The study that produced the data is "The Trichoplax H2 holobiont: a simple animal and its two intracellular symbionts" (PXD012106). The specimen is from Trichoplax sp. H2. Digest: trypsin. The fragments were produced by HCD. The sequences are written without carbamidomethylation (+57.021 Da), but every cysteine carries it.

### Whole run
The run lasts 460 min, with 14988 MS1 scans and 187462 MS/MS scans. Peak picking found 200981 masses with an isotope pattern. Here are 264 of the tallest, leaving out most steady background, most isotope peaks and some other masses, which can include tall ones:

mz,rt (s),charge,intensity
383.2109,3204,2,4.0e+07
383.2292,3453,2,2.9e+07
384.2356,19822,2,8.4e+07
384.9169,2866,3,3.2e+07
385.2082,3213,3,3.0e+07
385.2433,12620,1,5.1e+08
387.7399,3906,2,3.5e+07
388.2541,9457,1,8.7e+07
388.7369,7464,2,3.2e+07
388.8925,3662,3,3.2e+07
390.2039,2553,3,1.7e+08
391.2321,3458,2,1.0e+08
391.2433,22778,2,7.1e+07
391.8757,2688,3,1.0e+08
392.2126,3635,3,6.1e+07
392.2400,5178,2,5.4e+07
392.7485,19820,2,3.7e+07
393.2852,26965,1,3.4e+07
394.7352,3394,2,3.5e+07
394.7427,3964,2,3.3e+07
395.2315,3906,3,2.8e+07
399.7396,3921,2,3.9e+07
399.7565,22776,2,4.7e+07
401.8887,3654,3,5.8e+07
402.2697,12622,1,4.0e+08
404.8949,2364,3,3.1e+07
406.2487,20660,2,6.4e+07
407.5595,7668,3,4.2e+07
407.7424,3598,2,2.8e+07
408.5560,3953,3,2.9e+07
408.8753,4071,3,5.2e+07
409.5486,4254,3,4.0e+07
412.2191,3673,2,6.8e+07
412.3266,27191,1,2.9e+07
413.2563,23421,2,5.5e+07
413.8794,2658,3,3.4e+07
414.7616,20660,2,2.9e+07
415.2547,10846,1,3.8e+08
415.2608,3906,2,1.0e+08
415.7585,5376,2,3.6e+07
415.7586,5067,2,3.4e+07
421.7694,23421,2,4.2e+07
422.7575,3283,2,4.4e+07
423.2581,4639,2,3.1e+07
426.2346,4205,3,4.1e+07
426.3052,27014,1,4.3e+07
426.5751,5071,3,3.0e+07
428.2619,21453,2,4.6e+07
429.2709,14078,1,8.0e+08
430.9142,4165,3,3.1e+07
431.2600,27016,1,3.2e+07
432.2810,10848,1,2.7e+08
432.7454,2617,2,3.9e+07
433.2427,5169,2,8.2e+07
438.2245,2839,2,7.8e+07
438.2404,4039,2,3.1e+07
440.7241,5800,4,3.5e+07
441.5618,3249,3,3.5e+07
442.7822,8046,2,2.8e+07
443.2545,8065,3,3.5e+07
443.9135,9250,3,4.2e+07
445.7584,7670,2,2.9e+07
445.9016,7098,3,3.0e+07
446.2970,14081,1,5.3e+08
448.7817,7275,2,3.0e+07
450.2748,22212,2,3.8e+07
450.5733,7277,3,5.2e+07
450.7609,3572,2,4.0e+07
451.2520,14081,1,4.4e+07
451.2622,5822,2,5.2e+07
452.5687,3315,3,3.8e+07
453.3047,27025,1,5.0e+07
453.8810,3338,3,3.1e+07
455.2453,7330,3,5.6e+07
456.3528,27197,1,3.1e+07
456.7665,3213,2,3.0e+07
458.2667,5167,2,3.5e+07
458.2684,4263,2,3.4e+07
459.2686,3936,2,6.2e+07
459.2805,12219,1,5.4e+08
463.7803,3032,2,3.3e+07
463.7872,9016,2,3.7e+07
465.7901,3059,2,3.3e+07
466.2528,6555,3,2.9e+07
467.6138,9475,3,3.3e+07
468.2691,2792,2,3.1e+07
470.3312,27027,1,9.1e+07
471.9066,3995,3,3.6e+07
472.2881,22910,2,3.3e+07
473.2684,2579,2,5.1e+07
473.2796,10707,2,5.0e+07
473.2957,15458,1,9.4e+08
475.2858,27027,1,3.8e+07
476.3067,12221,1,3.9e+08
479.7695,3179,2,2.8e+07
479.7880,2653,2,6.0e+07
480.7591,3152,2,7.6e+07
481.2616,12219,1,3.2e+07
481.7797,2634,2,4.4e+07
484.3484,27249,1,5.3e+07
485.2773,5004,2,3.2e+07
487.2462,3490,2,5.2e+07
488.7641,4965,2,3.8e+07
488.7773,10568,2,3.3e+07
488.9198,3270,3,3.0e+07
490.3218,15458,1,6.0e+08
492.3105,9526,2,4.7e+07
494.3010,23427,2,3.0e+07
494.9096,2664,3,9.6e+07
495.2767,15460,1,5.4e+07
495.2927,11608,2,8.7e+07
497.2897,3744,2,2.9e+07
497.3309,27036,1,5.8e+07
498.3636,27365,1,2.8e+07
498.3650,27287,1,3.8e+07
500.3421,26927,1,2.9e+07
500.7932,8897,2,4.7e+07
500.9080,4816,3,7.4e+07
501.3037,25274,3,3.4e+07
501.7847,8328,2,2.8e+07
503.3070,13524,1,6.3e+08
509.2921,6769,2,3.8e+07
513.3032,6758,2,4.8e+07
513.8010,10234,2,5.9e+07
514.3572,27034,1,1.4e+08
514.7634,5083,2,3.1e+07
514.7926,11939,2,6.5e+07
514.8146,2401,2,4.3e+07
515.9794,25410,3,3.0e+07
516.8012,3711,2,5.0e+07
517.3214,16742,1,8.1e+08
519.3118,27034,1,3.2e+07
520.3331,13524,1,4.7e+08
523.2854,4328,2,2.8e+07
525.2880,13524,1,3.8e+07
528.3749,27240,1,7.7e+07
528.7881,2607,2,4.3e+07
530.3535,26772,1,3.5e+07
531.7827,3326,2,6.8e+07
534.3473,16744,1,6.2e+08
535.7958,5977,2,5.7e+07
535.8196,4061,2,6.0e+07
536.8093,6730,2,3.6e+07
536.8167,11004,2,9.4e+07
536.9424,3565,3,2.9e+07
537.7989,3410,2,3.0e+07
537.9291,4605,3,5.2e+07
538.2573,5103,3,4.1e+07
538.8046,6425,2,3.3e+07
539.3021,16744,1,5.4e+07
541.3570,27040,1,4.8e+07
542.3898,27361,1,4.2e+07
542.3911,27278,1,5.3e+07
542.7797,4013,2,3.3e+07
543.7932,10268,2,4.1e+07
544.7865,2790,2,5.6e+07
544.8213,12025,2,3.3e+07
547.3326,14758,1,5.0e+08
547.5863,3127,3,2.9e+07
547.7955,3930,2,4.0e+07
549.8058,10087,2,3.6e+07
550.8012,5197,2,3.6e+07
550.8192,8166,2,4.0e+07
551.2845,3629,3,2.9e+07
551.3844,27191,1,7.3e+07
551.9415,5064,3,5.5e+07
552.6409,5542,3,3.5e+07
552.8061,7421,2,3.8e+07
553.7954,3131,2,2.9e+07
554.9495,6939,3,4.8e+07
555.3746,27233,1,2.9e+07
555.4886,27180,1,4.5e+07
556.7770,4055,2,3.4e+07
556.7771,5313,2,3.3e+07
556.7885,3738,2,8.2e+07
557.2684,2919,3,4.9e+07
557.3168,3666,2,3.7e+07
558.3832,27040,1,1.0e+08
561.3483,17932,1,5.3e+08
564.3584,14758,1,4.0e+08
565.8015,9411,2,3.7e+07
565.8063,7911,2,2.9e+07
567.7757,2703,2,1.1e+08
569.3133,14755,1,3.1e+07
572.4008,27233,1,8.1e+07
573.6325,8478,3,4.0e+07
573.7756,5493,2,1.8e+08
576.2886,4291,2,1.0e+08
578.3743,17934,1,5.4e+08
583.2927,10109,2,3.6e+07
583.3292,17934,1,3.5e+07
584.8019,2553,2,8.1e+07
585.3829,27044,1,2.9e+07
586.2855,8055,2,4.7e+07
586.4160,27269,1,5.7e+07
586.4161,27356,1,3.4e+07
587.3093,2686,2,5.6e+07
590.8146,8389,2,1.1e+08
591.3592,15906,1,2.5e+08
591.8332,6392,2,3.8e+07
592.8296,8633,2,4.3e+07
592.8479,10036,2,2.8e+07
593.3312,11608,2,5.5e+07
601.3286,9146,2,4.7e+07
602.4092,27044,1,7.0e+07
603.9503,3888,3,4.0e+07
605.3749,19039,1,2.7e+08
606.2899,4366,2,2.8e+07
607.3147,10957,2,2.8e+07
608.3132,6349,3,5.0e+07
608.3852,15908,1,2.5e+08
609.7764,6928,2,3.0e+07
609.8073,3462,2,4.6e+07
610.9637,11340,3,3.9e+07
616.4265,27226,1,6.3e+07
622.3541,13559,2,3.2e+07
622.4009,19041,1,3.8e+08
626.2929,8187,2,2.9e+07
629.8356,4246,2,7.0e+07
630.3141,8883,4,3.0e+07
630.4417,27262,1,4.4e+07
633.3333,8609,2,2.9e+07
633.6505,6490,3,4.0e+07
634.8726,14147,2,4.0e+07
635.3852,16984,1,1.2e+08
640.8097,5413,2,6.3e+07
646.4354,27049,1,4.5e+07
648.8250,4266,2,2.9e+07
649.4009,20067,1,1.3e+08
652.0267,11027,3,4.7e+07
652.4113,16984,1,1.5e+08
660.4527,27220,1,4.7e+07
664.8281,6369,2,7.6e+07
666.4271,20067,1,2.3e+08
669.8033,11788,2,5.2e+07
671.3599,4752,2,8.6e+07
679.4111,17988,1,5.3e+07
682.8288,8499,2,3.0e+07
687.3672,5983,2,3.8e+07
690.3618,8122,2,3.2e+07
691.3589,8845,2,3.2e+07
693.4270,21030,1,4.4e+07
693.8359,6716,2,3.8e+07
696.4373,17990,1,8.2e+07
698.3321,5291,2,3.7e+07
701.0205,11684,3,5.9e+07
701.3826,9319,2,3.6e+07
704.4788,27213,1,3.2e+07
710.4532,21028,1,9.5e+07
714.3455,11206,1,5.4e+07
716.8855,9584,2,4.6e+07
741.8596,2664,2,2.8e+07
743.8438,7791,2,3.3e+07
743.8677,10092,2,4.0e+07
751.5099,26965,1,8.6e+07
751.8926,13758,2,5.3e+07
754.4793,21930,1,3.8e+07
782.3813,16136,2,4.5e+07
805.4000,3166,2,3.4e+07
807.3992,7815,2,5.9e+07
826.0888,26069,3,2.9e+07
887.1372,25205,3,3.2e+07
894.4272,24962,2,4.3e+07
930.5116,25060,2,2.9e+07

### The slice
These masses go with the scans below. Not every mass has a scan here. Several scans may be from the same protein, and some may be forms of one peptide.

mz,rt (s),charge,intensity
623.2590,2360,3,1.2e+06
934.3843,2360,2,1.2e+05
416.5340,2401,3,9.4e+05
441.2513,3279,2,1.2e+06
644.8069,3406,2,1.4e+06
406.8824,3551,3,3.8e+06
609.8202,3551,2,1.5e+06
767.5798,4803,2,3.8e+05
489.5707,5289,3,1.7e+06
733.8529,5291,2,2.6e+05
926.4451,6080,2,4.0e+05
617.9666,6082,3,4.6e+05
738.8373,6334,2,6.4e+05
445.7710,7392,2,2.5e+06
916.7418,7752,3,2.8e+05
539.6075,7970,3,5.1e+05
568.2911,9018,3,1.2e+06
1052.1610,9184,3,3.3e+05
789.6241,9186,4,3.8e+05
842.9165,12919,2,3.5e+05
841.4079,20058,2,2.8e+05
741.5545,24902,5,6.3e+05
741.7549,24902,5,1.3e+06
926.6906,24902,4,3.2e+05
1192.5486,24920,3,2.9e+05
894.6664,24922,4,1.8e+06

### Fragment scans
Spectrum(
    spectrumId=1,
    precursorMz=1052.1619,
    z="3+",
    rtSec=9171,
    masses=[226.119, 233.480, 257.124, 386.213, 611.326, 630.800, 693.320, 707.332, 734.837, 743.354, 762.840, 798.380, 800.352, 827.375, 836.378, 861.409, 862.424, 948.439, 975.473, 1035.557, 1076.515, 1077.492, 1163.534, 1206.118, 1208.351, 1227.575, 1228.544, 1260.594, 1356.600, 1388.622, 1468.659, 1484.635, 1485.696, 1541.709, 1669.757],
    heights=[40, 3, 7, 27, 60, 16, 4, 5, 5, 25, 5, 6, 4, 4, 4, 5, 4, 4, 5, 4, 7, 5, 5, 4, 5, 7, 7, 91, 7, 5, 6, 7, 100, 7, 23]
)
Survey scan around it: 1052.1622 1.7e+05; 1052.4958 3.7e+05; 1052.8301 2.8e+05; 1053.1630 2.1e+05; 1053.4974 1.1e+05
Annotation:
y3: 386.213
y5: 611.326
y7: 861.409
y8: 975.473
y9: 1076.515
y10: 1163.534
y11: 1260.594
y11^2: 630.800
y13: 1485.696
y13^2: 743.354
b12: 1227.575
b13^2: 707.332
b14: 1541.709
b15: 1669.757
y13-17: 1468.659
y13-17^2: 734.837
y14-18^2: 798.380
y15-18^2: 862.424
b14-17^2: 762.840
int. QP: 226.119
int. QQ: 257.124
Best candidate: GKPPNFTGGEQNWQQPQPSTNSYPQPNR [high]

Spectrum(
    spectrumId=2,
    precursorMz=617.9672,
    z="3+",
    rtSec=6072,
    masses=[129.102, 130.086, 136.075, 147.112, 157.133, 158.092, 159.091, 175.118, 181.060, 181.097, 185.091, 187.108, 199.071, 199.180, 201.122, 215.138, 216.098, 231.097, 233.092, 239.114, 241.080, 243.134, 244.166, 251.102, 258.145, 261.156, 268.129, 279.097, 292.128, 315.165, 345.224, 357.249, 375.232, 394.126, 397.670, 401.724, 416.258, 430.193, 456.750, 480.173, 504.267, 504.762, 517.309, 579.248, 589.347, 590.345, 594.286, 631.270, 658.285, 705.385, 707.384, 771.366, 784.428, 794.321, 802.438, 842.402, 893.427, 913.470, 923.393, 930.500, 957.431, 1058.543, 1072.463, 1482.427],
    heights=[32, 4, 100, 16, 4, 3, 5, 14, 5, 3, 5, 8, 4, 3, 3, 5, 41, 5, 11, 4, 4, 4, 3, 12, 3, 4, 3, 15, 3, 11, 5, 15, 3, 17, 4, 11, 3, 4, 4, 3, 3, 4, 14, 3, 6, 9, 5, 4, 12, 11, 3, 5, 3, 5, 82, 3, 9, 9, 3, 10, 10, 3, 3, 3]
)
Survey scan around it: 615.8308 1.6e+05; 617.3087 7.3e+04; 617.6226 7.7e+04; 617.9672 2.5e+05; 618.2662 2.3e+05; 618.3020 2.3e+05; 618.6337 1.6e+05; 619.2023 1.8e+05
Annotation:
y1: 175.118
y3: 345.224
y4: 416.258
y5: 517.309
y7: 705.385
y8: 802.438
y8^2: 401.724
y9: 930.500
y10: 1058.543
b2: 216.098
b3: 315.165
b4: 430.193
b6: 631.270
b7: 794.321
y1-17: 158.092
y8-18: 784.428
y9-17: 913.470
y9-18^2: 456.750
b2-17: 199.071
int. PS: 185.091
int. YQ: 292.128
int. DSNY: 480.173
imm Y: 136.075
Best candidate: SQVDSNYQQPSTTAGIR [very high]

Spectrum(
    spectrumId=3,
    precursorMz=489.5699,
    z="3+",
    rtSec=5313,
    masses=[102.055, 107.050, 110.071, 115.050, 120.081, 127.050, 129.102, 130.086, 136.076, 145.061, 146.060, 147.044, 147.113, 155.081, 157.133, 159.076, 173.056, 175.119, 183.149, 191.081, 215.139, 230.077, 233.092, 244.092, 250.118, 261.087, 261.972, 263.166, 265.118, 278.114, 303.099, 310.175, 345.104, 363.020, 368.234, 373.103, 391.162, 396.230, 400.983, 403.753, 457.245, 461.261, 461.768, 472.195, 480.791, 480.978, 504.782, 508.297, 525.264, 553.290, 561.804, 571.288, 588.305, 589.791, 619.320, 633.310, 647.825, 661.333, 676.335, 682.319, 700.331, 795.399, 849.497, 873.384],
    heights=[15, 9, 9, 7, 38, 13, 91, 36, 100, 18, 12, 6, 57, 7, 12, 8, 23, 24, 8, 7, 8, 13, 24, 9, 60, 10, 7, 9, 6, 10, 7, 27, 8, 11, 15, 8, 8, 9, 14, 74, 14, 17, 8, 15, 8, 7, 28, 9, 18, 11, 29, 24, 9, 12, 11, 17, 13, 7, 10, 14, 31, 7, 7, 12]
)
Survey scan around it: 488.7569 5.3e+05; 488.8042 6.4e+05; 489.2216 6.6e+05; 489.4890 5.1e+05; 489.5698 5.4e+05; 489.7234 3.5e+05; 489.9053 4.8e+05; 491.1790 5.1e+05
Annotation:
y1: 175.119
y4^2: 263.166
y6^2: 368.234
y7^2: 403.753
y9^2: 504.782
y10^2: 561.804
y11^2: 619.320
y12^2: 647.825
y13^2: 676.335
b2: 173.056
b3: 230.077
b4: 345.104
y4-17: 508.297
y10-17^2: 553.290
a2: 145.061
Best candidate: N[Deamidated]GGDNSDAPIPRPR [very high]

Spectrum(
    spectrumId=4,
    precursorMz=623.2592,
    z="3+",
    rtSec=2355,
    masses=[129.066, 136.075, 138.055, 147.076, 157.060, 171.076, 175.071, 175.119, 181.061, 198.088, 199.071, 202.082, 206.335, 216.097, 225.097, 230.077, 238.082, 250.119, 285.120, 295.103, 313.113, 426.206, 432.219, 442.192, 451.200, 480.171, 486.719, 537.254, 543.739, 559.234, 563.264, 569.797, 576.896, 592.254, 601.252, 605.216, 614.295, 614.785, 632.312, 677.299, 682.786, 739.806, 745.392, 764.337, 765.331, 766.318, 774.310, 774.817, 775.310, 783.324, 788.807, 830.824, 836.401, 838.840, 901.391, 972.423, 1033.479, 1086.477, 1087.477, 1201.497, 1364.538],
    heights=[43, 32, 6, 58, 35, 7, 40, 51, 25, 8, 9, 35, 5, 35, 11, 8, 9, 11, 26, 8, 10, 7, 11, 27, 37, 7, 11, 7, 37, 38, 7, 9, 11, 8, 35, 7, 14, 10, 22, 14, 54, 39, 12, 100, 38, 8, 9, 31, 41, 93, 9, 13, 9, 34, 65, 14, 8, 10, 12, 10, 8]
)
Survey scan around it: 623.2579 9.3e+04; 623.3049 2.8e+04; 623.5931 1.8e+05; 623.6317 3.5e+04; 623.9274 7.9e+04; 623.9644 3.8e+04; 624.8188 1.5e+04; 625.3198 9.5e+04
Annotation:
y1: 175.119
y3: 432.219
y4: 563.264
y5: 677.299
y6: 764.337
y7: 901.391
y7^2: 451.200
y8: 972.423
y8^2: 486.719
y9: 1086.477
y9^2: 543.739
y10: 1201.497
y10^2: 601.252
y11^2: 682.786
y12^2: 739.806
y13^2: 783.324
b2: 175.071
y7-18^2: 442.192
y10-18^2: 592.254
y13-17^2: 774.817
y14-17^2: 838.840
b2-18: 157.060
b3-18: 285.120
a2: 147.076
int. SQ-18: 198.088
int. SN: 202.082
int. SQ: 216.097
int. HS: 225.097
int. DN: 230.077
int. SNYD: 480.171
imm Y: 136.075
y9 M+1: 1087.477
Best candidate: SSQSNYDNAHSNMQER [very high]

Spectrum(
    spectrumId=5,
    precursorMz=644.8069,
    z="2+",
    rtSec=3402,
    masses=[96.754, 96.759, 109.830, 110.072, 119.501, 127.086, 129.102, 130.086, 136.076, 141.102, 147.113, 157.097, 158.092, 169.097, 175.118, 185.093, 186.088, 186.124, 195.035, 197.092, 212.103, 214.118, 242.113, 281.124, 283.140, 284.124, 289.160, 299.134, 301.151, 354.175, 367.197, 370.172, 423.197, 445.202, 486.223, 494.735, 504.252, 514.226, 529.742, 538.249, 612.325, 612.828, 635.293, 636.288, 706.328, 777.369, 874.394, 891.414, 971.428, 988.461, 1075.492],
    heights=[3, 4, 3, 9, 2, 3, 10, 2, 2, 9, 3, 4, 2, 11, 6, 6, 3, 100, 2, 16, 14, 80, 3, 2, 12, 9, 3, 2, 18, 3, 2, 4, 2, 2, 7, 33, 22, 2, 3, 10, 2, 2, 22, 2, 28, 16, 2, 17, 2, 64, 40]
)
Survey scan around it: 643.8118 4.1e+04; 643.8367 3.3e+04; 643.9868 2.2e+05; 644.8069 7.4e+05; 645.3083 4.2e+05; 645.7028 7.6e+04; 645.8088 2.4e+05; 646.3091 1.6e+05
Annotation:
y1: 175.118
y2: 289.160
y4: 504.252
y5: 635.293
y6: 706.328
y7: 777.369
y8: 891.414
y9: 988.461
y9^2: 494.735
y10: 1075.492
y10^2: 538.249
b2: 214.118
b3: 301.151
y1-17: 158.092
y9-17: 971.428
y9-17^2: 486.223
y10-17^2: 529.742
b2-17: 197.092
b3-18: 283.140
b3-17: 284.124
a2: 186.124
p-17^2: 636.288
int. SP-28: 157.097
int. SP: 185.093
int. NA: 186.088
int. PN: 212.103
int. SPN-18: 281.124
int. SPN: 299.134
int. PNAA: 354.175
int. SPNA: 370.172
Best candidate: NVSPNAAMSQNR [very high]

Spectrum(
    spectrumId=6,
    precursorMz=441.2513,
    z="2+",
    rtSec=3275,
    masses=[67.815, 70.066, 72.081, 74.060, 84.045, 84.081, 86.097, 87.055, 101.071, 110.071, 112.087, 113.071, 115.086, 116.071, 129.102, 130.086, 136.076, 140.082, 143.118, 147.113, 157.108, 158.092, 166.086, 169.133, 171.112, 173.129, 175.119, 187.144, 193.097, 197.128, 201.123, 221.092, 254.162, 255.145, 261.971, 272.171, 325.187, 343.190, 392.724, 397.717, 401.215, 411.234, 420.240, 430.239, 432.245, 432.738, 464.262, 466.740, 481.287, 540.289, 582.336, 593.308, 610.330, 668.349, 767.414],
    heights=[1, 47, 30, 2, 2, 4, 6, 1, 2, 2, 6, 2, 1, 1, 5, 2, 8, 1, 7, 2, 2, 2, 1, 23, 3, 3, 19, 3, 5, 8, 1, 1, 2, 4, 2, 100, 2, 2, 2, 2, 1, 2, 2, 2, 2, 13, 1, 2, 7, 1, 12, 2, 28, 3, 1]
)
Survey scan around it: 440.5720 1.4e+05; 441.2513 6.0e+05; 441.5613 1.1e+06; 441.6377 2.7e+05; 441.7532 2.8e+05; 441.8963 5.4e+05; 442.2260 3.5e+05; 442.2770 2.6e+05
Annotation:
y1: 175.119
y2: 272.171
b2: 254.162
b5^2: 255.145
b6: 610.330
y1-18: 157.108
y1-17: 158.092
b6-17: 593.308
a6: 582.336
p-18^2: 432.245
p-17^2: 432.738
imm P: 70.066
imm T: 74.060
imm R-17: 112.087
Best candidate: RPGTPTPR [moderate]

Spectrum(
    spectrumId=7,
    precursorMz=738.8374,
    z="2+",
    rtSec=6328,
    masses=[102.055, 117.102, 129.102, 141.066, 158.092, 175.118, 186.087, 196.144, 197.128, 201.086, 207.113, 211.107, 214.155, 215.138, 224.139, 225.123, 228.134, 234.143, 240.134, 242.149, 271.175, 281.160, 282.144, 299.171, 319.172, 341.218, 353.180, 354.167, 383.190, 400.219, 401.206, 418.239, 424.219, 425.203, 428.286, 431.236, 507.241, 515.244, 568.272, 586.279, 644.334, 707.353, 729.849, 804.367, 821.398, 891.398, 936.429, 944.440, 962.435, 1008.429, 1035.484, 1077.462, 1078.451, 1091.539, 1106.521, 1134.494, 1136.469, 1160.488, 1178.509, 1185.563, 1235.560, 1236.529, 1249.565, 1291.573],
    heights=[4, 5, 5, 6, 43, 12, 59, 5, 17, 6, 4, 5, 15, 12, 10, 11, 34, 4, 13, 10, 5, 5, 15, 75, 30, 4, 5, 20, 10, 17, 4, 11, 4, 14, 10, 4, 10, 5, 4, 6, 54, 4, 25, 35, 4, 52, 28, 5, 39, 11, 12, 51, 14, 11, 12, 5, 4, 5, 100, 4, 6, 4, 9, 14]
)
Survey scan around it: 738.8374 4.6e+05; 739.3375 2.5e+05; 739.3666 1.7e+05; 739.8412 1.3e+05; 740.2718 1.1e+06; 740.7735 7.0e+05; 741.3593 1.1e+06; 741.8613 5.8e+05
Annotation:
y1: 175.118
y3: 319.172
y4: 418.239
y6: 644.334
y7: 804.367
y8: 891.398
y9: 962.435
y10: 1077.462
y11: 1178.509
b2: 186.087
b3: 299.171
b4: 400.219
b5: 515.244
b6: 586.279
y11-18: 1160.488
b3-18: 281.160
b3-17: 282.144
b4-17: 383.190
b6-18: 568.272
a2: 158.092
a3: 271.175
int. LT-18: 197.128
int. LT: 215.138
imm E: 102.055
Best candidate: NALTDASCPEVGSR [very high]

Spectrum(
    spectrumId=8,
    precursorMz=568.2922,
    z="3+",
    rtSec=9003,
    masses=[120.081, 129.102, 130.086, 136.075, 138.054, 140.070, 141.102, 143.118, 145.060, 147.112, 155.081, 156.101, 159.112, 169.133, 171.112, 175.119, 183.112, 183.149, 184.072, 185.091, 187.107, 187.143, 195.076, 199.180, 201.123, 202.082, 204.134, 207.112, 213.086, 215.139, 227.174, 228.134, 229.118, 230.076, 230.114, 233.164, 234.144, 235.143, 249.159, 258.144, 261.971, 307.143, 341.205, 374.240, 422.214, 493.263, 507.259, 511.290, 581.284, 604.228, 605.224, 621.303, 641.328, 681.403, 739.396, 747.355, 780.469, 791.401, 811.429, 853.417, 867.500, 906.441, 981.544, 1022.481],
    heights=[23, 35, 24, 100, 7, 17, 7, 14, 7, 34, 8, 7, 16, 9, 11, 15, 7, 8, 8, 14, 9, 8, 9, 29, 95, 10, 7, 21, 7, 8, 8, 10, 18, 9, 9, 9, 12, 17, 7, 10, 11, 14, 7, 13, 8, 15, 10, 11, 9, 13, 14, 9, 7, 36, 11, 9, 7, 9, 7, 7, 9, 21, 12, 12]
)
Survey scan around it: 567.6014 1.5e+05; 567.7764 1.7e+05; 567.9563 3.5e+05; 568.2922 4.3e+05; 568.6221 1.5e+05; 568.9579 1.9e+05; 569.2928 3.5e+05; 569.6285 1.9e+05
Annotation:
y1: 147.112
y3: 374.240
y4: 511.290
y6: 681.403
y6^2: 341.205
y7: 780.469
y8: 867.500
y9: 981.544
b2: 230.114
y1-18: 129.102
y1-17: 130.086
b2-17: 213.086
b5-18: 604.228
b5-17: 605.224
int. LGHN: 422.214
imm Y: 136.075
Best candidate: QTDNYVNSVLGHNLK at M+1 [very high]

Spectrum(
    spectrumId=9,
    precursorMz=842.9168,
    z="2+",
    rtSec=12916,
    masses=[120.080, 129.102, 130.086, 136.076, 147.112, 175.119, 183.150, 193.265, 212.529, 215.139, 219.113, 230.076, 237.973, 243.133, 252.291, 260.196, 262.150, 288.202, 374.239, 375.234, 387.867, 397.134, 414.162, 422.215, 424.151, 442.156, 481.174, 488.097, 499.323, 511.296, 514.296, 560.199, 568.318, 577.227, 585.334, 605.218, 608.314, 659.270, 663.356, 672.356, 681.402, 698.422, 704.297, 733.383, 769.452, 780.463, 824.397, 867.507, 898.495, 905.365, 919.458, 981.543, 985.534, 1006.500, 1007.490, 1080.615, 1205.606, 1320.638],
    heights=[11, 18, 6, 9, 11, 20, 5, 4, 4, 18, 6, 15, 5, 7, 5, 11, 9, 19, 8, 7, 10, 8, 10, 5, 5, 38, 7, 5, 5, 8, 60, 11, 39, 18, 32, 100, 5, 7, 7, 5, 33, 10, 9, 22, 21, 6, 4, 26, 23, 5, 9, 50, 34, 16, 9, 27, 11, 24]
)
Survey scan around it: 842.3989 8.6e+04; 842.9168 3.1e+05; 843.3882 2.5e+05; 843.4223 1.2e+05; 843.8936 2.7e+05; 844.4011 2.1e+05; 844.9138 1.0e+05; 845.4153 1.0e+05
Annotation:
y1: 147.112
y2: 260.196
y3: 374.239
y4: 511.296
y5: 568.318
y6: 681.402
y7: 780.463
y8: 867.507
y9: 981.543
y10: 1080.615
b4: 442.156
b5: 605.218
b8: 905.365
y1-18: 129.102
y1-17: 130.086
b4-18: 424.151
a4: 414.162
a5: 577.227
int. DN: 230.076
int. LGHN: 422.215
imm Y: 136.076
Best candidate: [Gln->pyro-Glu]-QTDNYVNSVLGHNLK [very high]

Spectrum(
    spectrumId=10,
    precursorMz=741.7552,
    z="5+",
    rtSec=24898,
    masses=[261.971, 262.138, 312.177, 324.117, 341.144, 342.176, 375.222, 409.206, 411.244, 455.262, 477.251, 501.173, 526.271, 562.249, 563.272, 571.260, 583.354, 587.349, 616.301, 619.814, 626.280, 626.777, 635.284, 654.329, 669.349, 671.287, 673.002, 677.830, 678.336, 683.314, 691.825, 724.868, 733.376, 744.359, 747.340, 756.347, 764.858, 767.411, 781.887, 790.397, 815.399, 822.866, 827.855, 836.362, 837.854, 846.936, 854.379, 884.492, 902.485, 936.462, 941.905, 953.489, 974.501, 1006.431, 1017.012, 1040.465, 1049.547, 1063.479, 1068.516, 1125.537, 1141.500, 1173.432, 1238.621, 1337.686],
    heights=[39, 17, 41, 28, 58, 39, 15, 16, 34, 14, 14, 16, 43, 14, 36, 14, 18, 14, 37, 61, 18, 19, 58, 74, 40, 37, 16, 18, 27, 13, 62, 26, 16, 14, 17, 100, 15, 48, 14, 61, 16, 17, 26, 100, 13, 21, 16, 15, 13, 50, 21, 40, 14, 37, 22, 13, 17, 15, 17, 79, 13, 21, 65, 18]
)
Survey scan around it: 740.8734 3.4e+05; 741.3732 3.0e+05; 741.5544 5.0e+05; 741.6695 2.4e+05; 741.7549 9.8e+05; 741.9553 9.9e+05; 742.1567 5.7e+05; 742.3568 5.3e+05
Annotation:
y2: 312.177
y3: 411.244
y4: 526.271
y5: 654.329
y6: 767.411
y7: 953.489
y7^2: 477.251
y8: 1068.516
y9: 1125.537
y9^2: 563.272
y10: 1238.621
y10^2: 619.814
y11: 1337.686
y11^2: 669.349
y12^2: 733.376
y13^2: 790.397
y14^2: 846.936
y17^2: 1017.012
y17^3: 678.336
b7: 854.379
b8: 1040.465
b9: 1141.500
b9^2: 571.260
b10^2: 635.284
b11^2: 691.825
b12^2: 756.347
b13^2: 836.362
b15^2: 941.905
b16^2: 1006.431
b16^3: 671.287
y7-17: 936.462
y12-17^2: 724.868
y13-17^2: 781.887
b9-18^2: 562.249
b10-18^2: 626.280
b11-17^2: 683.314
b12-18^2: 747.340
b13-17^2: 827.855
int. PNE: 341.144
int. NQV: 342.176
int. LNQV: 455.262
int. ECPN: 501.173
b10-18^2 M+1: 626.777
Best candidate: KELECGHWTQLECPNELNQVLGDWLQDVHR at M+1 [very high]

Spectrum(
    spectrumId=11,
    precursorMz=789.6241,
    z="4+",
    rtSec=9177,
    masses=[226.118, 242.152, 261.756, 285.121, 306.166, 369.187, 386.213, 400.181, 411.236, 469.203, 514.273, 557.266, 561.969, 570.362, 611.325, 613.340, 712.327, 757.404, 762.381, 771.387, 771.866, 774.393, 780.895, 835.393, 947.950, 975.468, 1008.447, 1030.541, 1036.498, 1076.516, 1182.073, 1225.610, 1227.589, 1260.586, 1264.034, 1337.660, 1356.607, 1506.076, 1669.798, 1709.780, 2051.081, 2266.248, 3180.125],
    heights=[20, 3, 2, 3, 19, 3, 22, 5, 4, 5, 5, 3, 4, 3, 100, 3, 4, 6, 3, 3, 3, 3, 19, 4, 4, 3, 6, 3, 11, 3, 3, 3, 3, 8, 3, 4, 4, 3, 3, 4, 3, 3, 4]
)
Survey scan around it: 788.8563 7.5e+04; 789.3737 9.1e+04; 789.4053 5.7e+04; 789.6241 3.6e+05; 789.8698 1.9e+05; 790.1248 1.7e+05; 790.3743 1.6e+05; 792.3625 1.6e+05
Annotation:
y3: 386.213
y4: 514.273
y5: 611.325
y5^2: 306.166
y6: 774.393
y8: 975.468
y9: 1076.516
y11: 1260.586
b11^2: 557.266
b12: 1227.589
b15: 1669.798
b15^2: 835.393
b17^2: 947.950
y3-17: 369.187
int. QP: 226.118
int. PSTN: 400.181
Best candidate: GKPPNFTGGEQNWQQPQPSTNSYPQPNR at M+1 [high]

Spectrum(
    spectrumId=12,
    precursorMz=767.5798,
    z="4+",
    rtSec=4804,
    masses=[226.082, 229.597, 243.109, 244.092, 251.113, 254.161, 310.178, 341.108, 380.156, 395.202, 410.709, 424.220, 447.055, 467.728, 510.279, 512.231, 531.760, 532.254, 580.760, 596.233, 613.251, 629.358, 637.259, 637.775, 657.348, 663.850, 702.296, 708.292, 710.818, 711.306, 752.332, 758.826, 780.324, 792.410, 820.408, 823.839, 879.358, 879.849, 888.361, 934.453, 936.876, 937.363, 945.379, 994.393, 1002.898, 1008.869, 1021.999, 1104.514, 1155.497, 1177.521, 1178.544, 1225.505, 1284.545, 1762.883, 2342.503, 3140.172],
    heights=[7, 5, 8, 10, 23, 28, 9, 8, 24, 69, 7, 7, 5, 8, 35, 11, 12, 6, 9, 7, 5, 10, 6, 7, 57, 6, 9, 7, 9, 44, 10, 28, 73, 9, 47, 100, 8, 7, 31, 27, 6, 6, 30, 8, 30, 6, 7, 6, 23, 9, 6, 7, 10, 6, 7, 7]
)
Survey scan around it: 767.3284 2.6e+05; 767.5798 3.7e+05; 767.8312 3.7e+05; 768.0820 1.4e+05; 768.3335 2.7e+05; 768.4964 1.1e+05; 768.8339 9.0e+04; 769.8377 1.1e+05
Annotation:
y3: 395.202
y6: 752.332
y8^2: 512.231
y11^2: 708.292
y13^2: 780.324
y14^2: 823.839
y15^2: 888.361
y16^2: 945.379
y17^2: 1002.898
b2: 254.161
b4: 510.279
b5: 657.348
b6: 820.408
b6^2: 410.709
b7: 934.453
b7^2: 467.728
b8^2: 531.760
b9: 1177.521
b11^2: 710.818
y15-18^2: 879.358
y15-17^2: 879.849
y16-17^2: 936.876
y17-17^2: 994.393
b9-17^2: 580.760
b10-17^2: 637.775
b11-17^2: 702.296
a6: 792.410
int. NQ: 243.109
int. QD: 244.092
Best candidate: RPQQFYNQDNESGSNYDRDNQDYGR at M+1 [very high]

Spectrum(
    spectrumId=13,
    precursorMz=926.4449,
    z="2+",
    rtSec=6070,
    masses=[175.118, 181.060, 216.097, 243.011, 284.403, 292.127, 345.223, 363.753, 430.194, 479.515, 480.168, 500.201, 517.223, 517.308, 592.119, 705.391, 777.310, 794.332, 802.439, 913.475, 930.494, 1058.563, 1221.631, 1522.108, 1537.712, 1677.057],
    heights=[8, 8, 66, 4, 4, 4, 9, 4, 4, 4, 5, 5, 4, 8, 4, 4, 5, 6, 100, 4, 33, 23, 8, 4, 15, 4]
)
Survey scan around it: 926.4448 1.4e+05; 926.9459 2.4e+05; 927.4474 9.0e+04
Same neutral mass as scan 2, at another charge and at about the same time. The peaks in common include scan 2's b7, y1, y3, y5, y7, y8, y9 and y10.
Annotation:
y1: 175.118
y3: 345.223
y5: 517.308
y7: 705.391
y8: 802.439
y9: 930.494
y10: 1058.563
y11: 1221.631
y14: 1537.712
b2: 216.097
b4: 430.194
b5: 517.223
b7: 794.332
y9-17: 913.475
b5-17: 500.201
b7-17: 777.310
int. YQ: 292.127
int. DSNY: 480.168
Best candidate: SQVDSNYQQPSTTAGIR [very high]

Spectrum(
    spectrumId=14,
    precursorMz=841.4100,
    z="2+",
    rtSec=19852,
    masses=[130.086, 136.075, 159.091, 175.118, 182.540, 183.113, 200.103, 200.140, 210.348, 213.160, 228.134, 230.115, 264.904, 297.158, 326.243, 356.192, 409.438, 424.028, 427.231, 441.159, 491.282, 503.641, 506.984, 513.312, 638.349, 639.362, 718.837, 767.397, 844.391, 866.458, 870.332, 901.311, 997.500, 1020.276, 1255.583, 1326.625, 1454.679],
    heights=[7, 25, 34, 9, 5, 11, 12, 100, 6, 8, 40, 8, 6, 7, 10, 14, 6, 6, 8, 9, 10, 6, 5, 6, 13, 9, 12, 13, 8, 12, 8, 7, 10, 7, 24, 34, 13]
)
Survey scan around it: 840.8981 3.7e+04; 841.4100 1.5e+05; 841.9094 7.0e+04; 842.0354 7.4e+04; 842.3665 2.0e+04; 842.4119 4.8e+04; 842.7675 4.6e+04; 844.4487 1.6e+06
Annotation:
y1: 175.118
y11: 1255.583
y12: 1326.625
y13: 1454.679
b2: 228.134
b3: 356.192
b4: 427.231
y13-18^2: 718.837
a2: 200.140
int. QA: 200.103
imm Y: 136.075
Best candidate: NLQATGYSQ[Deamidated]MDLALR [very low]

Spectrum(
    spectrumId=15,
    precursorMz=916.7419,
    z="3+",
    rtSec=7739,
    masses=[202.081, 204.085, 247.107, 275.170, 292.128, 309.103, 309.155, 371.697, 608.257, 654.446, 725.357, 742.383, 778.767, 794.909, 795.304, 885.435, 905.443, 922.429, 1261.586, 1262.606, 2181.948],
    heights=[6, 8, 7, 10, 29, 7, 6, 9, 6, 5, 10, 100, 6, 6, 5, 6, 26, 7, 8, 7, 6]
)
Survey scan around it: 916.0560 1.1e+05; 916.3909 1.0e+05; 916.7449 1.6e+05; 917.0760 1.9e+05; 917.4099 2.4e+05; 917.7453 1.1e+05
Annotation:
y2: 275.170
y6: 742.383
y6^2: 371.697
y7: 905.443
y11: 1261.586
b3: 292.128
b9: 922.429
y6-17: 725.357
int. SN: 202.081
Best candidate: AGYQSTSNIADESYGGNQYPNQQQK [high]

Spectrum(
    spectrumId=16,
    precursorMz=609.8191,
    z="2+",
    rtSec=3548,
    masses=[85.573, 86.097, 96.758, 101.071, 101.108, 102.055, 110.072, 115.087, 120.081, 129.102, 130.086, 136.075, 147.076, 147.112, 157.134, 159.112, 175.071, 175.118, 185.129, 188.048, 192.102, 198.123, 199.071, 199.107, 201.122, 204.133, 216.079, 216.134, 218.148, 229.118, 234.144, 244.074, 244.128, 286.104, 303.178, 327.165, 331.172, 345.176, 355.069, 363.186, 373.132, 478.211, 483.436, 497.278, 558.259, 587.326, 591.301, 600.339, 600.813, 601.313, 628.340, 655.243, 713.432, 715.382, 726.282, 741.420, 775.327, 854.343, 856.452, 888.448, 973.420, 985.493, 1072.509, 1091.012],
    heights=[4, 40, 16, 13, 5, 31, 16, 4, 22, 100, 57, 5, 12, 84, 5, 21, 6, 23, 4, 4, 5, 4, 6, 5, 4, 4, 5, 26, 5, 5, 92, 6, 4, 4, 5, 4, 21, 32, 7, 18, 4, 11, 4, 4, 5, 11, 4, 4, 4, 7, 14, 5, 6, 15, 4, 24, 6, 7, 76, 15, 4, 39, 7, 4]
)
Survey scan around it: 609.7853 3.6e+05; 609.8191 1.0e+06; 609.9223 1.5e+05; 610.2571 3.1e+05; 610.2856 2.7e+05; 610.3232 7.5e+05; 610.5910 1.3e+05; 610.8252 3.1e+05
Annotation:
y1: 147.112
y2: 234.144
y3: 363.186
y4: 478.211
y5: 591.301
b2: 175.071
b3: 331.172
b6: 628.340
b7: 741.420
b8: 856.452
b9: 985.493
y1-18: 129.102
y1-17: 130.086
y2-18: 216.134
y3-18: 345.176
a2: 147.076
a3: 303.178
a7: 713.432
p-18^2: 600.813
int. SI: 201.122
int. LD: 229.118
imm L/I: 86.097
imm K: 101.108
imm E: 102.055
Best candidate: SSRPSILDESK [very high]

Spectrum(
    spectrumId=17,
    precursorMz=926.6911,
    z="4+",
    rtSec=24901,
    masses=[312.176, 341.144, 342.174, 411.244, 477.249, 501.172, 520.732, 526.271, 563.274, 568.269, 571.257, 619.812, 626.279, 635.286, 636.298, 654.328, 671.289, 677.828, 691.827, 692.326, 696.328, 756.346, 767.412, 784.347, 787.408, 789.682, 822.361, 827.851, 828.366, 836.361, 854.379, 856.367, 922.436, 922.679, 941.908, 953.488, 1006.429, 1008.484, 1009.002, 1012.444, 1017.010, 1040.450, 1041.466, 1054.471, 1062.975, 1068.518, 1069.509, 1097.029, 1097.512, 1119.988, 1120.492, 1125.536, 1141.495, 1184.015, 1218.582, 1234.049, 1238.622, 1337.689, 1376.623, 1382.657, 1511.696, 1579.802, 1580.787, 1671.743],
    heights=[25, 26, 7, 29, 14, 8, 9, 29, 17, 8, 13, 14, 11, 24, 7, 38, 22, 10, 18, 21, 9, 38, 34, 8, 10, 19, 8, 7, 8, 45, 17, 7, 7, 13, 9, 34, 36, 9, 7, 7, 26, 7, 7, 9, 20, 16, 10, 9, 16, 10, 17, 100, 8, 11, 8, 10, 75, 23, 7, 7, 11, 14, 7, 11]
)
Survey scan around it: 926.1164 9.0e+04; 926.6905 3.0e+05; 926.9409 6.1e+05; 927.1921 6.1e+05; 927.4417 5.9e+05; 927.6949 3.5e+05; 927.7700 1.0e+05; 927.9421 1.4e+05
Annotation:
y2: 312.176
y3: 411.244
y4: 526.271
y5: 654.328
y6: 767.412
y7: 953.488
y7^2: 477.249
y8: 1068.518
y9: 1125.536
y9^2: 563.274
y10: 1238.622
y10^2: 619.812
y11: 1337.689
y13: 1579.802
y17^2: 1017.010
y18^2: 1097.029
b7: 854.379
b8: 1040.450
b8^2: 520.732
b9: 1141.495
b9^2: 571.257
b10^2: 635.286
b11: 1382.657
b11^2: 691.827
b12: 1511.696
b12^2: 756.346
b13^2: 836.361
b15^2: 941.908
b16^2: 1006.429
b16^3: 671.289
b17^2: 1062.975
b18^2: 1119.988
b19^2: 1184.015
b19^3: 789.682
y17-17^2: 1008.484
b10-18^2: 626.279
b13-17^2: 827.851
b17-17^2: 1054.471
p-17^4: 922.436
int. PNE: 341.144
int. NQV: 342.174
int. ECPN: 501.172
int. PNELN: 568.269
int. PNELNQ: 696.328
b11^2 M+1: 692.326
p-17^4 M+1: 922.679
b18^2 M+1: 1120.492
Best candidate: KELECGHWTQLECPNELNQVLGDWLQDVHR [very high]

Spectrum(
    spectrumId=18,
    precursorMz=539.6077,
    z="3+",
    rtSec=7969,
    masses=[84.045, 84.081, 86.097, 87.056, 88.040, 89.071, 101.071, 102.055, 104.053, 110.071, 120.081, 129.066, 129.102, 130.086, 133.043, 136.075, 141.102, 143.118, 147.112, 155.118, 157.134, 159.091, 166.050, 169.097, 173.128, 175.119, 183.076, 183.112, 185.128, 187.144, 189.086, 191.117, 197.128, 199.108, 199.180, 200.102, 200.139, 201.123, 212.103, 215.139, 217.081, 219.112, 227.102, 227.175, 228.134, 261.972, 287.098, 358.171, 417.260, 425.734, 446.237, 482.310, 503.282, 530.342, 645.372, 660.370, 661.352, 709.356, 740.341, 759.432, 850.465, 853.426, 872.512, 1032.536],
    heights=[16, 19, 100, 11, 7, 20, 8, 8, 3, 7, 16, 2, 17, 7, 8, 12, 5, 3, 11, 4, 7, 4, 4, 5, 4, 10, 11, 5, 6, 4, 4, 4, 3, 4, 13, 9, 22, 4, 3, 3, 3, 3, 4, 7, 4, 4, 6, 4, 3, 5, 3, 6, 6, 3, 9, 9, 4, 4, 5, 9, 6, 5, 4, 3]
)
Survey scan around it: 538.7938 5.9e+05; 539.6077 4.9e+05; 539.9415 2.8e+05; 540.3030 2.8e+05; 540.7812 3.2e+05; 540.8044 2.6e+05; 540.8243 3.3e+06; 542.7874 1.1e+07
Annotation:
y1: 147.112
y5: 660.370
y6: 759.432
y7: 872.512
y8: 1032.536
y12^2: 709.356
b2: 200.102
y1-18: 129.102
y1-17: 130.086
y3-17^2: 200.139
b2-17: 183.076
int. GDN: 287.098
imm E-18: 84.045
imm K-17: 84.081
imm L/I: 86.097
imm N: 87.056
imm D: 88.040
imm Q: 101.071
imm E: 102.055
imm C(cam): 133.043
Best candidate: AQGDNVCIVDELRK [high]

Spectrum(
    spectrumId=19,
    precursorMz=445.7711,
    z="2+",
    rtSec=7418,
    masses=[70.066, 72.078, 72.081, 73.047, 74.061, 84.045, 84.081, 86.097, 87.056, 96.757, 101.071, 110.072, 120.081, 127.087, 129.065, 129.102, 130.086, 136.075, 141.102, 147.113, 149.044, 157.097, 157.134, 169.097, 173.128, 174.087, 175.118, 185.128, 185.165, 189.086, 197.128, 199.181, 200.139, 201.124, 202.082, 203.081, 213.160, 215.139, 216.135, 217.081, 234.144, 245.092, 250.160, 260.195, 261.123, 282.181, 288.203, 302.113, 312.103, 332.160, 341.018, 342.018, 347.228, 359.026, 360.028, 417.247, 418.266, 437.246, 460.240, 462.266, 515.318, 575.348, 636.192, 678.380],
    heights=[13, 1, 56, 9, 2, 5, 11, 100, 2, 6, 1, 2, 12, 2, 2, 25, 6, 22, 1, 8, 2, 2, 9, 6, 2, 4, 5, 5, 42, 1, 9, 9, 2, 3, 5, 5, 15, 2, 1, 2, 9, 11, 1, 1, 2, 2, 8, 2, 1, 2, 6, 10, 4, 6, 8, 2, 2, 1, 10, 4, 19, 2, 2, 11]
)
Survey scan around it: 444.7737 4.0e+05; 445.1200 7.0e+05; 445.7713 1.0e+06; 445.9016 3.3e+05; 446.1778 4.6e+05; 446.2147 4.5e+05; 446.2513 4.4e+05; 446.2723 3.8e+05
Annotation:
y1: 147.113
y2: 234.144
y3: 347.228
y4: 418.266
y5: 515.318
y6: 678.380
b2: 213.160
y1-18: 129.102
y1-17: 130.086
y2-18: 216.135
y4-17^2: 201.124
a2: 185.165
int. PA-28: 141.102
int. AL-28: 157.134
int. PA: 169.097
int. AL: 185.128
int. YP: 261.123
int. PAL: 282.181
int. YPA: 332.160
imm P: 70.066
imm V: 72.081
imm K-17: 84.081
imm L/I: 86.097
imm Y: 136.075
Best candidate: VLYPALSK [very high]

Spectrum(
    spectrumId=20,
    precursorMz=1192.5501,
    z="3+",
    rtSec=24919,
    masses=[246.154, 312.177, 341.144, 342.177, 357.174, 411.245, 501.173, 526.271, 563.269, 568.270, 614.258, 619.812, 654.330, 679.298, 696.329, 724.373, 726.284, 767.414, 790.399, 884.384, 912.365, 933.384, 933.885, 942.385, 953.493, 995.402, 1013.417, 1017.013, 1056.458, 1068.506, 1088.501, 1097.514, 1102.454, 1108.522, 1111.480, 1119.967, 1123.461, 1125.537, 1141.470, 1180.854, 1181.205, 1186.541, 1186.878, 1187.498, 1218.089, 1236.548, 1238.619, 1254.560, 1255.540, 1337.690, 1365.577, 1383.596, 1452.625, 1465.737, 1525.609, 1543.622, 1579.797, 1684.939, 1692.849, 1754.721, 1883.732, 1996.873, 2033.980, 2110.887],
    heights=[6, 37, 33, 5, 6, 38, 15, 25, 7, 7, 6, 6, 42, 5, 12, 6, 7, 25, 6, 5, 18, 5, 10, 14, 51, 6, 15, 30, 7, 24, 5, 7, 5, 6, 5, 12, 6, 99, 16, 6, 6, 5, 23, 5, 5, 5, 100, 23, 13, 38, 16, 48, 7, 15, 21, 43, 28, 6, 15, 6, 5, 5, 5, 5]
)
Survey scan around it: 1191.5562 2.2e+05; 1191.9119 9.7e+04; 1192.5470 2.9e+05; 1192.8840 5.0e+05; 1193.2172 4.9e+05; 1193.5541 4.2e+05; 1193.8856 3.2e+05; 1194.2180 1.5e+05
Compared with scan 17, the neutral mass is about 128.11 Da lighter. Recurring here: scan 17's y7, y9, y9^2, y10, y10^2, y11, y13 and y17^2. Moved by the same mass, divided by the ion's charge: scan 17's b7 to 726.284 (b6 here), b11 to 1254.560 (b10 here), b12 to 1383.596 (b11 here), b16^2 to 942.385 (b15^2 here), b19^2 to 1119.967 (b18^2 here).
Annotation:
y2: 312.177
y3: 411.245
y4: 526.271
y5: 654.330
y6: 767.414
y7: 953.493
y9: 1125.537
y9^2: 563.269
y10: 1238.619
y10^2: 619.812
y11: 1337.690
y12: 1465.737
y13: 1579.797
y13^2: 790.399
y17^2: 1017.013
y20^2: 1218.089
b6: 726.284
b7: 912.365
b8: 1013.417
b9: 1141.470
b10: 1254.560
b11: 1383.596
b12: 1543.622
b14: 1754.721
b15^2: 942.385
b17: 2110.887
b18^2: 1119.967
y9-17: 1108.522
y12-18^2: 724.373
y18-17^2: 1088.501
b8-18: 995.402
b9-18: 1123.461
b10-18: 1236.548
b11-18: 1365.577
b12-18: 1525.609
b15-18^2: 933.384
p-18^3: 1186.541
p-17^3: 1186.878
int. PNE: 341.144
int. NQV: 342.177
int. NEL: 357.174
int. ECPN: 501.173
int. PNELN: 568.270
int. PNELNQ: 696.329
b15-18^2 M+1: 933.885
Best candidate: ELECGHWTQLECPNELNQVLGDWLQDVHR [very high]

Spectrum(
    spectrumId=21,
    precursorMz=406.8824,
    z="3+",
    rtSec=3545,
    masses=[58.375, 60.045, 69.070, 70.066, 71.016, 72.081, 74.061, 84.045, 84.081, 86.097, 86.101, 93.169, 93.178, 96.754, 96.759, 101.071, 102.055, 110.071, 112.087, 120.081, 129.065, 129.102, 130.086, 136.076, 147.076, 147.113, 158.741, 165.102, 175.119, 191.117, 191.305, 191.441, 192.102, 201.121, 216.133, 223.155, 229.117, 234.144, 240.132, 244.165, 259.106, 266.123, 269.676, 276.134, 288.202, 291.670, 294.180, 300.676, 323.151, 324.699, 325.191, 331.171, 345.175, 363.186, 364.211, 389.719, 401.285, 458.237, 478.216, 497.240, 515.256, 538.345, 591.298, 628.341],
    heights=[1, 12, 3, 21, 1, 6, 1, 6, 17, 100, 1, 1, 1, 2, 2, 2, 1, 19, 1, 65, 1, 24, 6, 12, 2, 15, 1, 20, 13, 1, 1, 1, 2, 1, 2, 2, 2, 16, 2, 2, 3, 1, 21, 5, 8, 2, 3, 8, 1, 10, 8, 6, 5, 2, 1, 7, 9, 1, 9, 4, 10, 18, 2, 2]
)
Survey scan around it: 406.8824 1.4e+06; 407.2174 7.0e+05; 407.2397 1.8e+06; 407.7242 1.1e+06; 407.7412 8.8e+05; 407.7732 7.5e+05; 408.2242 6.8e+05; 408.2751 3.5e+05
The same neutral mass as scan 16, at another charge and at about the same time. Recurring here: scan 16's b3, b6, y1, y2, y3, y4 and y5.
Annotation:
y1: 147.113
y1^2: 74.061
y2: 234.144
y3: 363.186
y4: 478.216
y5: 591.298
b3: 331.171
b5: 515.256
b6: 628.341
y1-18: 129.102
y1-17: 130.086
y2-18: 216.133
y3-18: 345.175
b5-18: 497.240
a1: 60.045
a2: 147.076
int. SI: 201.121
int. LD: 229.117
imm P: 70.066
imm E-18: 84.045
imm K-17: 84.081
imm L/I: 86.097
imm E: 102.055
imm R-17: 112.087
Best candidate: SSRPSILDESK [very high]

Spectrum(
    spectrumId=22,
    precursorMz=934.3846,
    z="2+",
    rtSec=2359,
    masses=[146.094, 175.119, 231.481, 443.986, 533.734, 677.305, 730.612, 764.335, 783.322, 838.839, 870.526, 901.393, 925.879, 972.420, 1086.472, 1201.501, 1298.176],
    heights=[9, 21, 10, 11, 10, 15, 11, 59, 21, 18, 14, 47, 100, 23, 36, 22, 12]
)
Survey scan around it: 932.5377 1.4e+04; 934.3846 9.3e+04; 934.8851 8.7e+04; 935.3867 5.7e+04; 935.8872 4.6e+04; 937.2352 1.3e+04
Same neutral mass as scan 4, at another charge and at about the same time. The peaks in common include scan 4's y1, y5, y6, y7, y9, y10 and y13^2.
Annotation:
y1: 175.119
y5: 677.305
y6: 764.335
y7: 901.393
y9: 1086.472
y10: 1201.501
y13^2: 783.322
y14-17^2: 838.839
Best candidate: SSQSNYDNAHSNMQER [very high]

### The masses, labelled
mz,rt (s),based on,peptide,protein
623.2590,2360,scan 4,SSQSNYDNAHSNMQER,Uncharacterized protein (B3S3G3)
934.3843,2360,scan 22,SSQSNYDNAHSNMQER,Uncharacterized protein (B3S3G3)
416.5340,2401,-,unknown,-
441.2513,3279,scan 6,RPGTPTPR (uncertain),"VWFA domain-containing protein (B3S5H0), if the peptide is right"
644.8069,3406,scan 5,NVSPNAAMSQNR,Uncharacterized protein (B3S3G3)
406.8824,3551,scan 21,SSRPSILDESK,Uncharacterized protein (B3S3G3)
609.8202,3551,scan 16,SSRPSILDESK,Uncharacterized protein (B3S3G3)
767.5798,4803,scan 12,RPQQFYNQDNESGSNYDRDNQDYGR at M+1,Uncharacterized protein (B3S3G3)
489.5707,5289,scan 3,N[Deamidated]GGDNSDAPIPRPR,Uncharacterized protein (B3S3G3)
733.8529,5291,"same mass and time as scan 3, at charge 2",N[Deamidated]GGDNSDAPIPRPR,Uncharacterized protein (B3S3G3)
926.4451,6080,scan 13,SQVDSNYQQPSTTAGIR,Uncharacterized protein (B3S3G3)
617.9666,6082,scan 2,SQVDSNYQQPSTTAGIR,Uncharacterized protein (B3S3G3)
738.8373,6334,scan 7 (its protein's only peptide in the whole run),NALTDASCPEVGSR,GDP-fucose pyrophosphorylase domain-containing protein (B3RXN8) (rests on one peptide)
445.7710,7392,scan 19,VLYPALSK,AB hydrolase-1 domain-containing protein (B3S705)
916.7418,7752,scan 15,AGYQSTSNIADESYGGNQYPNQQQK,Uncharacterized protein (B3S3G3)
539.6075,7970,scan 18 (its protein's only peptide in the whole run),AQGDNVCIVDELRK,Ubiquitin carboxyl-terminal hydrolase (B3RSG3) (rests on one peptide)
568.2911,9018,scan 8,QTDNYVNSVLGHNLK at M+1,Uncharacterized protein (B3S3G3)
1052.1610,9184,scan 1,GKPPNFTGGEQNWQQPQPSTNSYPQPNR,Uncharacterized protein (B3S3G3)
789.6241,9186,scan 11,GKPPNFTGGEQNWQQPQPSTNSYPQPNR at M+1,Uncharacterized protein (B3S3G3)
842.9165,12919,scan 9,[Gln->pyro-Glu]-QTDNYVNSVLGHNLK,Uncharacterized protein (B3S3G3)
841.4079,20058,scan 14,NLQATGYSQ[Deamidated]MDLALR (only a guess),"VWFA domain-containing protein (B3S5H0), if the peptide is right"
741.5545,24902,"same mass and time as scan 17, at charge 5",KELECGHWTQLECPNELNQVLGDWLQDVHR,AB hydrolase-1 domain-containing protein (B3S705)
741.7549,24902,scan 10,KELECGHWTQLECPNELNQVLGDWLQDVHR at M+1,AB hydrolase-1 domain-containing protein (B3S705)
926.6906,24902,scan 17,KELECGHWTQLECPNELNQVLGDWLQDVHR,AB hydrolase-1 domain-containing protein (B3S705)
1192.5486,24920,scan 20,ELECGHWTQLECPNELNQVLGDWLQDVHR,AB hydrolase-1 domain-containing protein (B3S705)
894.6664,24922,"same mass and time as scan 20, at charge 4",ELECGHWTQLECPNELNQVLGDWLQDVHR,AB hydrolase-1 domain-containing protein (B3S705)

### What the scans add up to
- Scans 1, 2, 3, 4, 5, 8, 9, 11, 12, 13, 15, 16, 21 and 22: 9 peptides of Uncharacterized protein (TRIADDRAFT_58711, B3S3G3, Trichoplax adhaerens). These scans cover residues 3-27, 67-94, 131-169, 278-292, 311-327, 475-499 and 577-590 of its 603 residues.
- Scans 10, 17, 19 and 20: 3 peptides of AB hydrolase-1 domain-containing protein (TRIADDRAFT_64238, B3S705, Trichoplax adhaerens). These scans cover residues 503-510 and 522-551 of its 559 residues.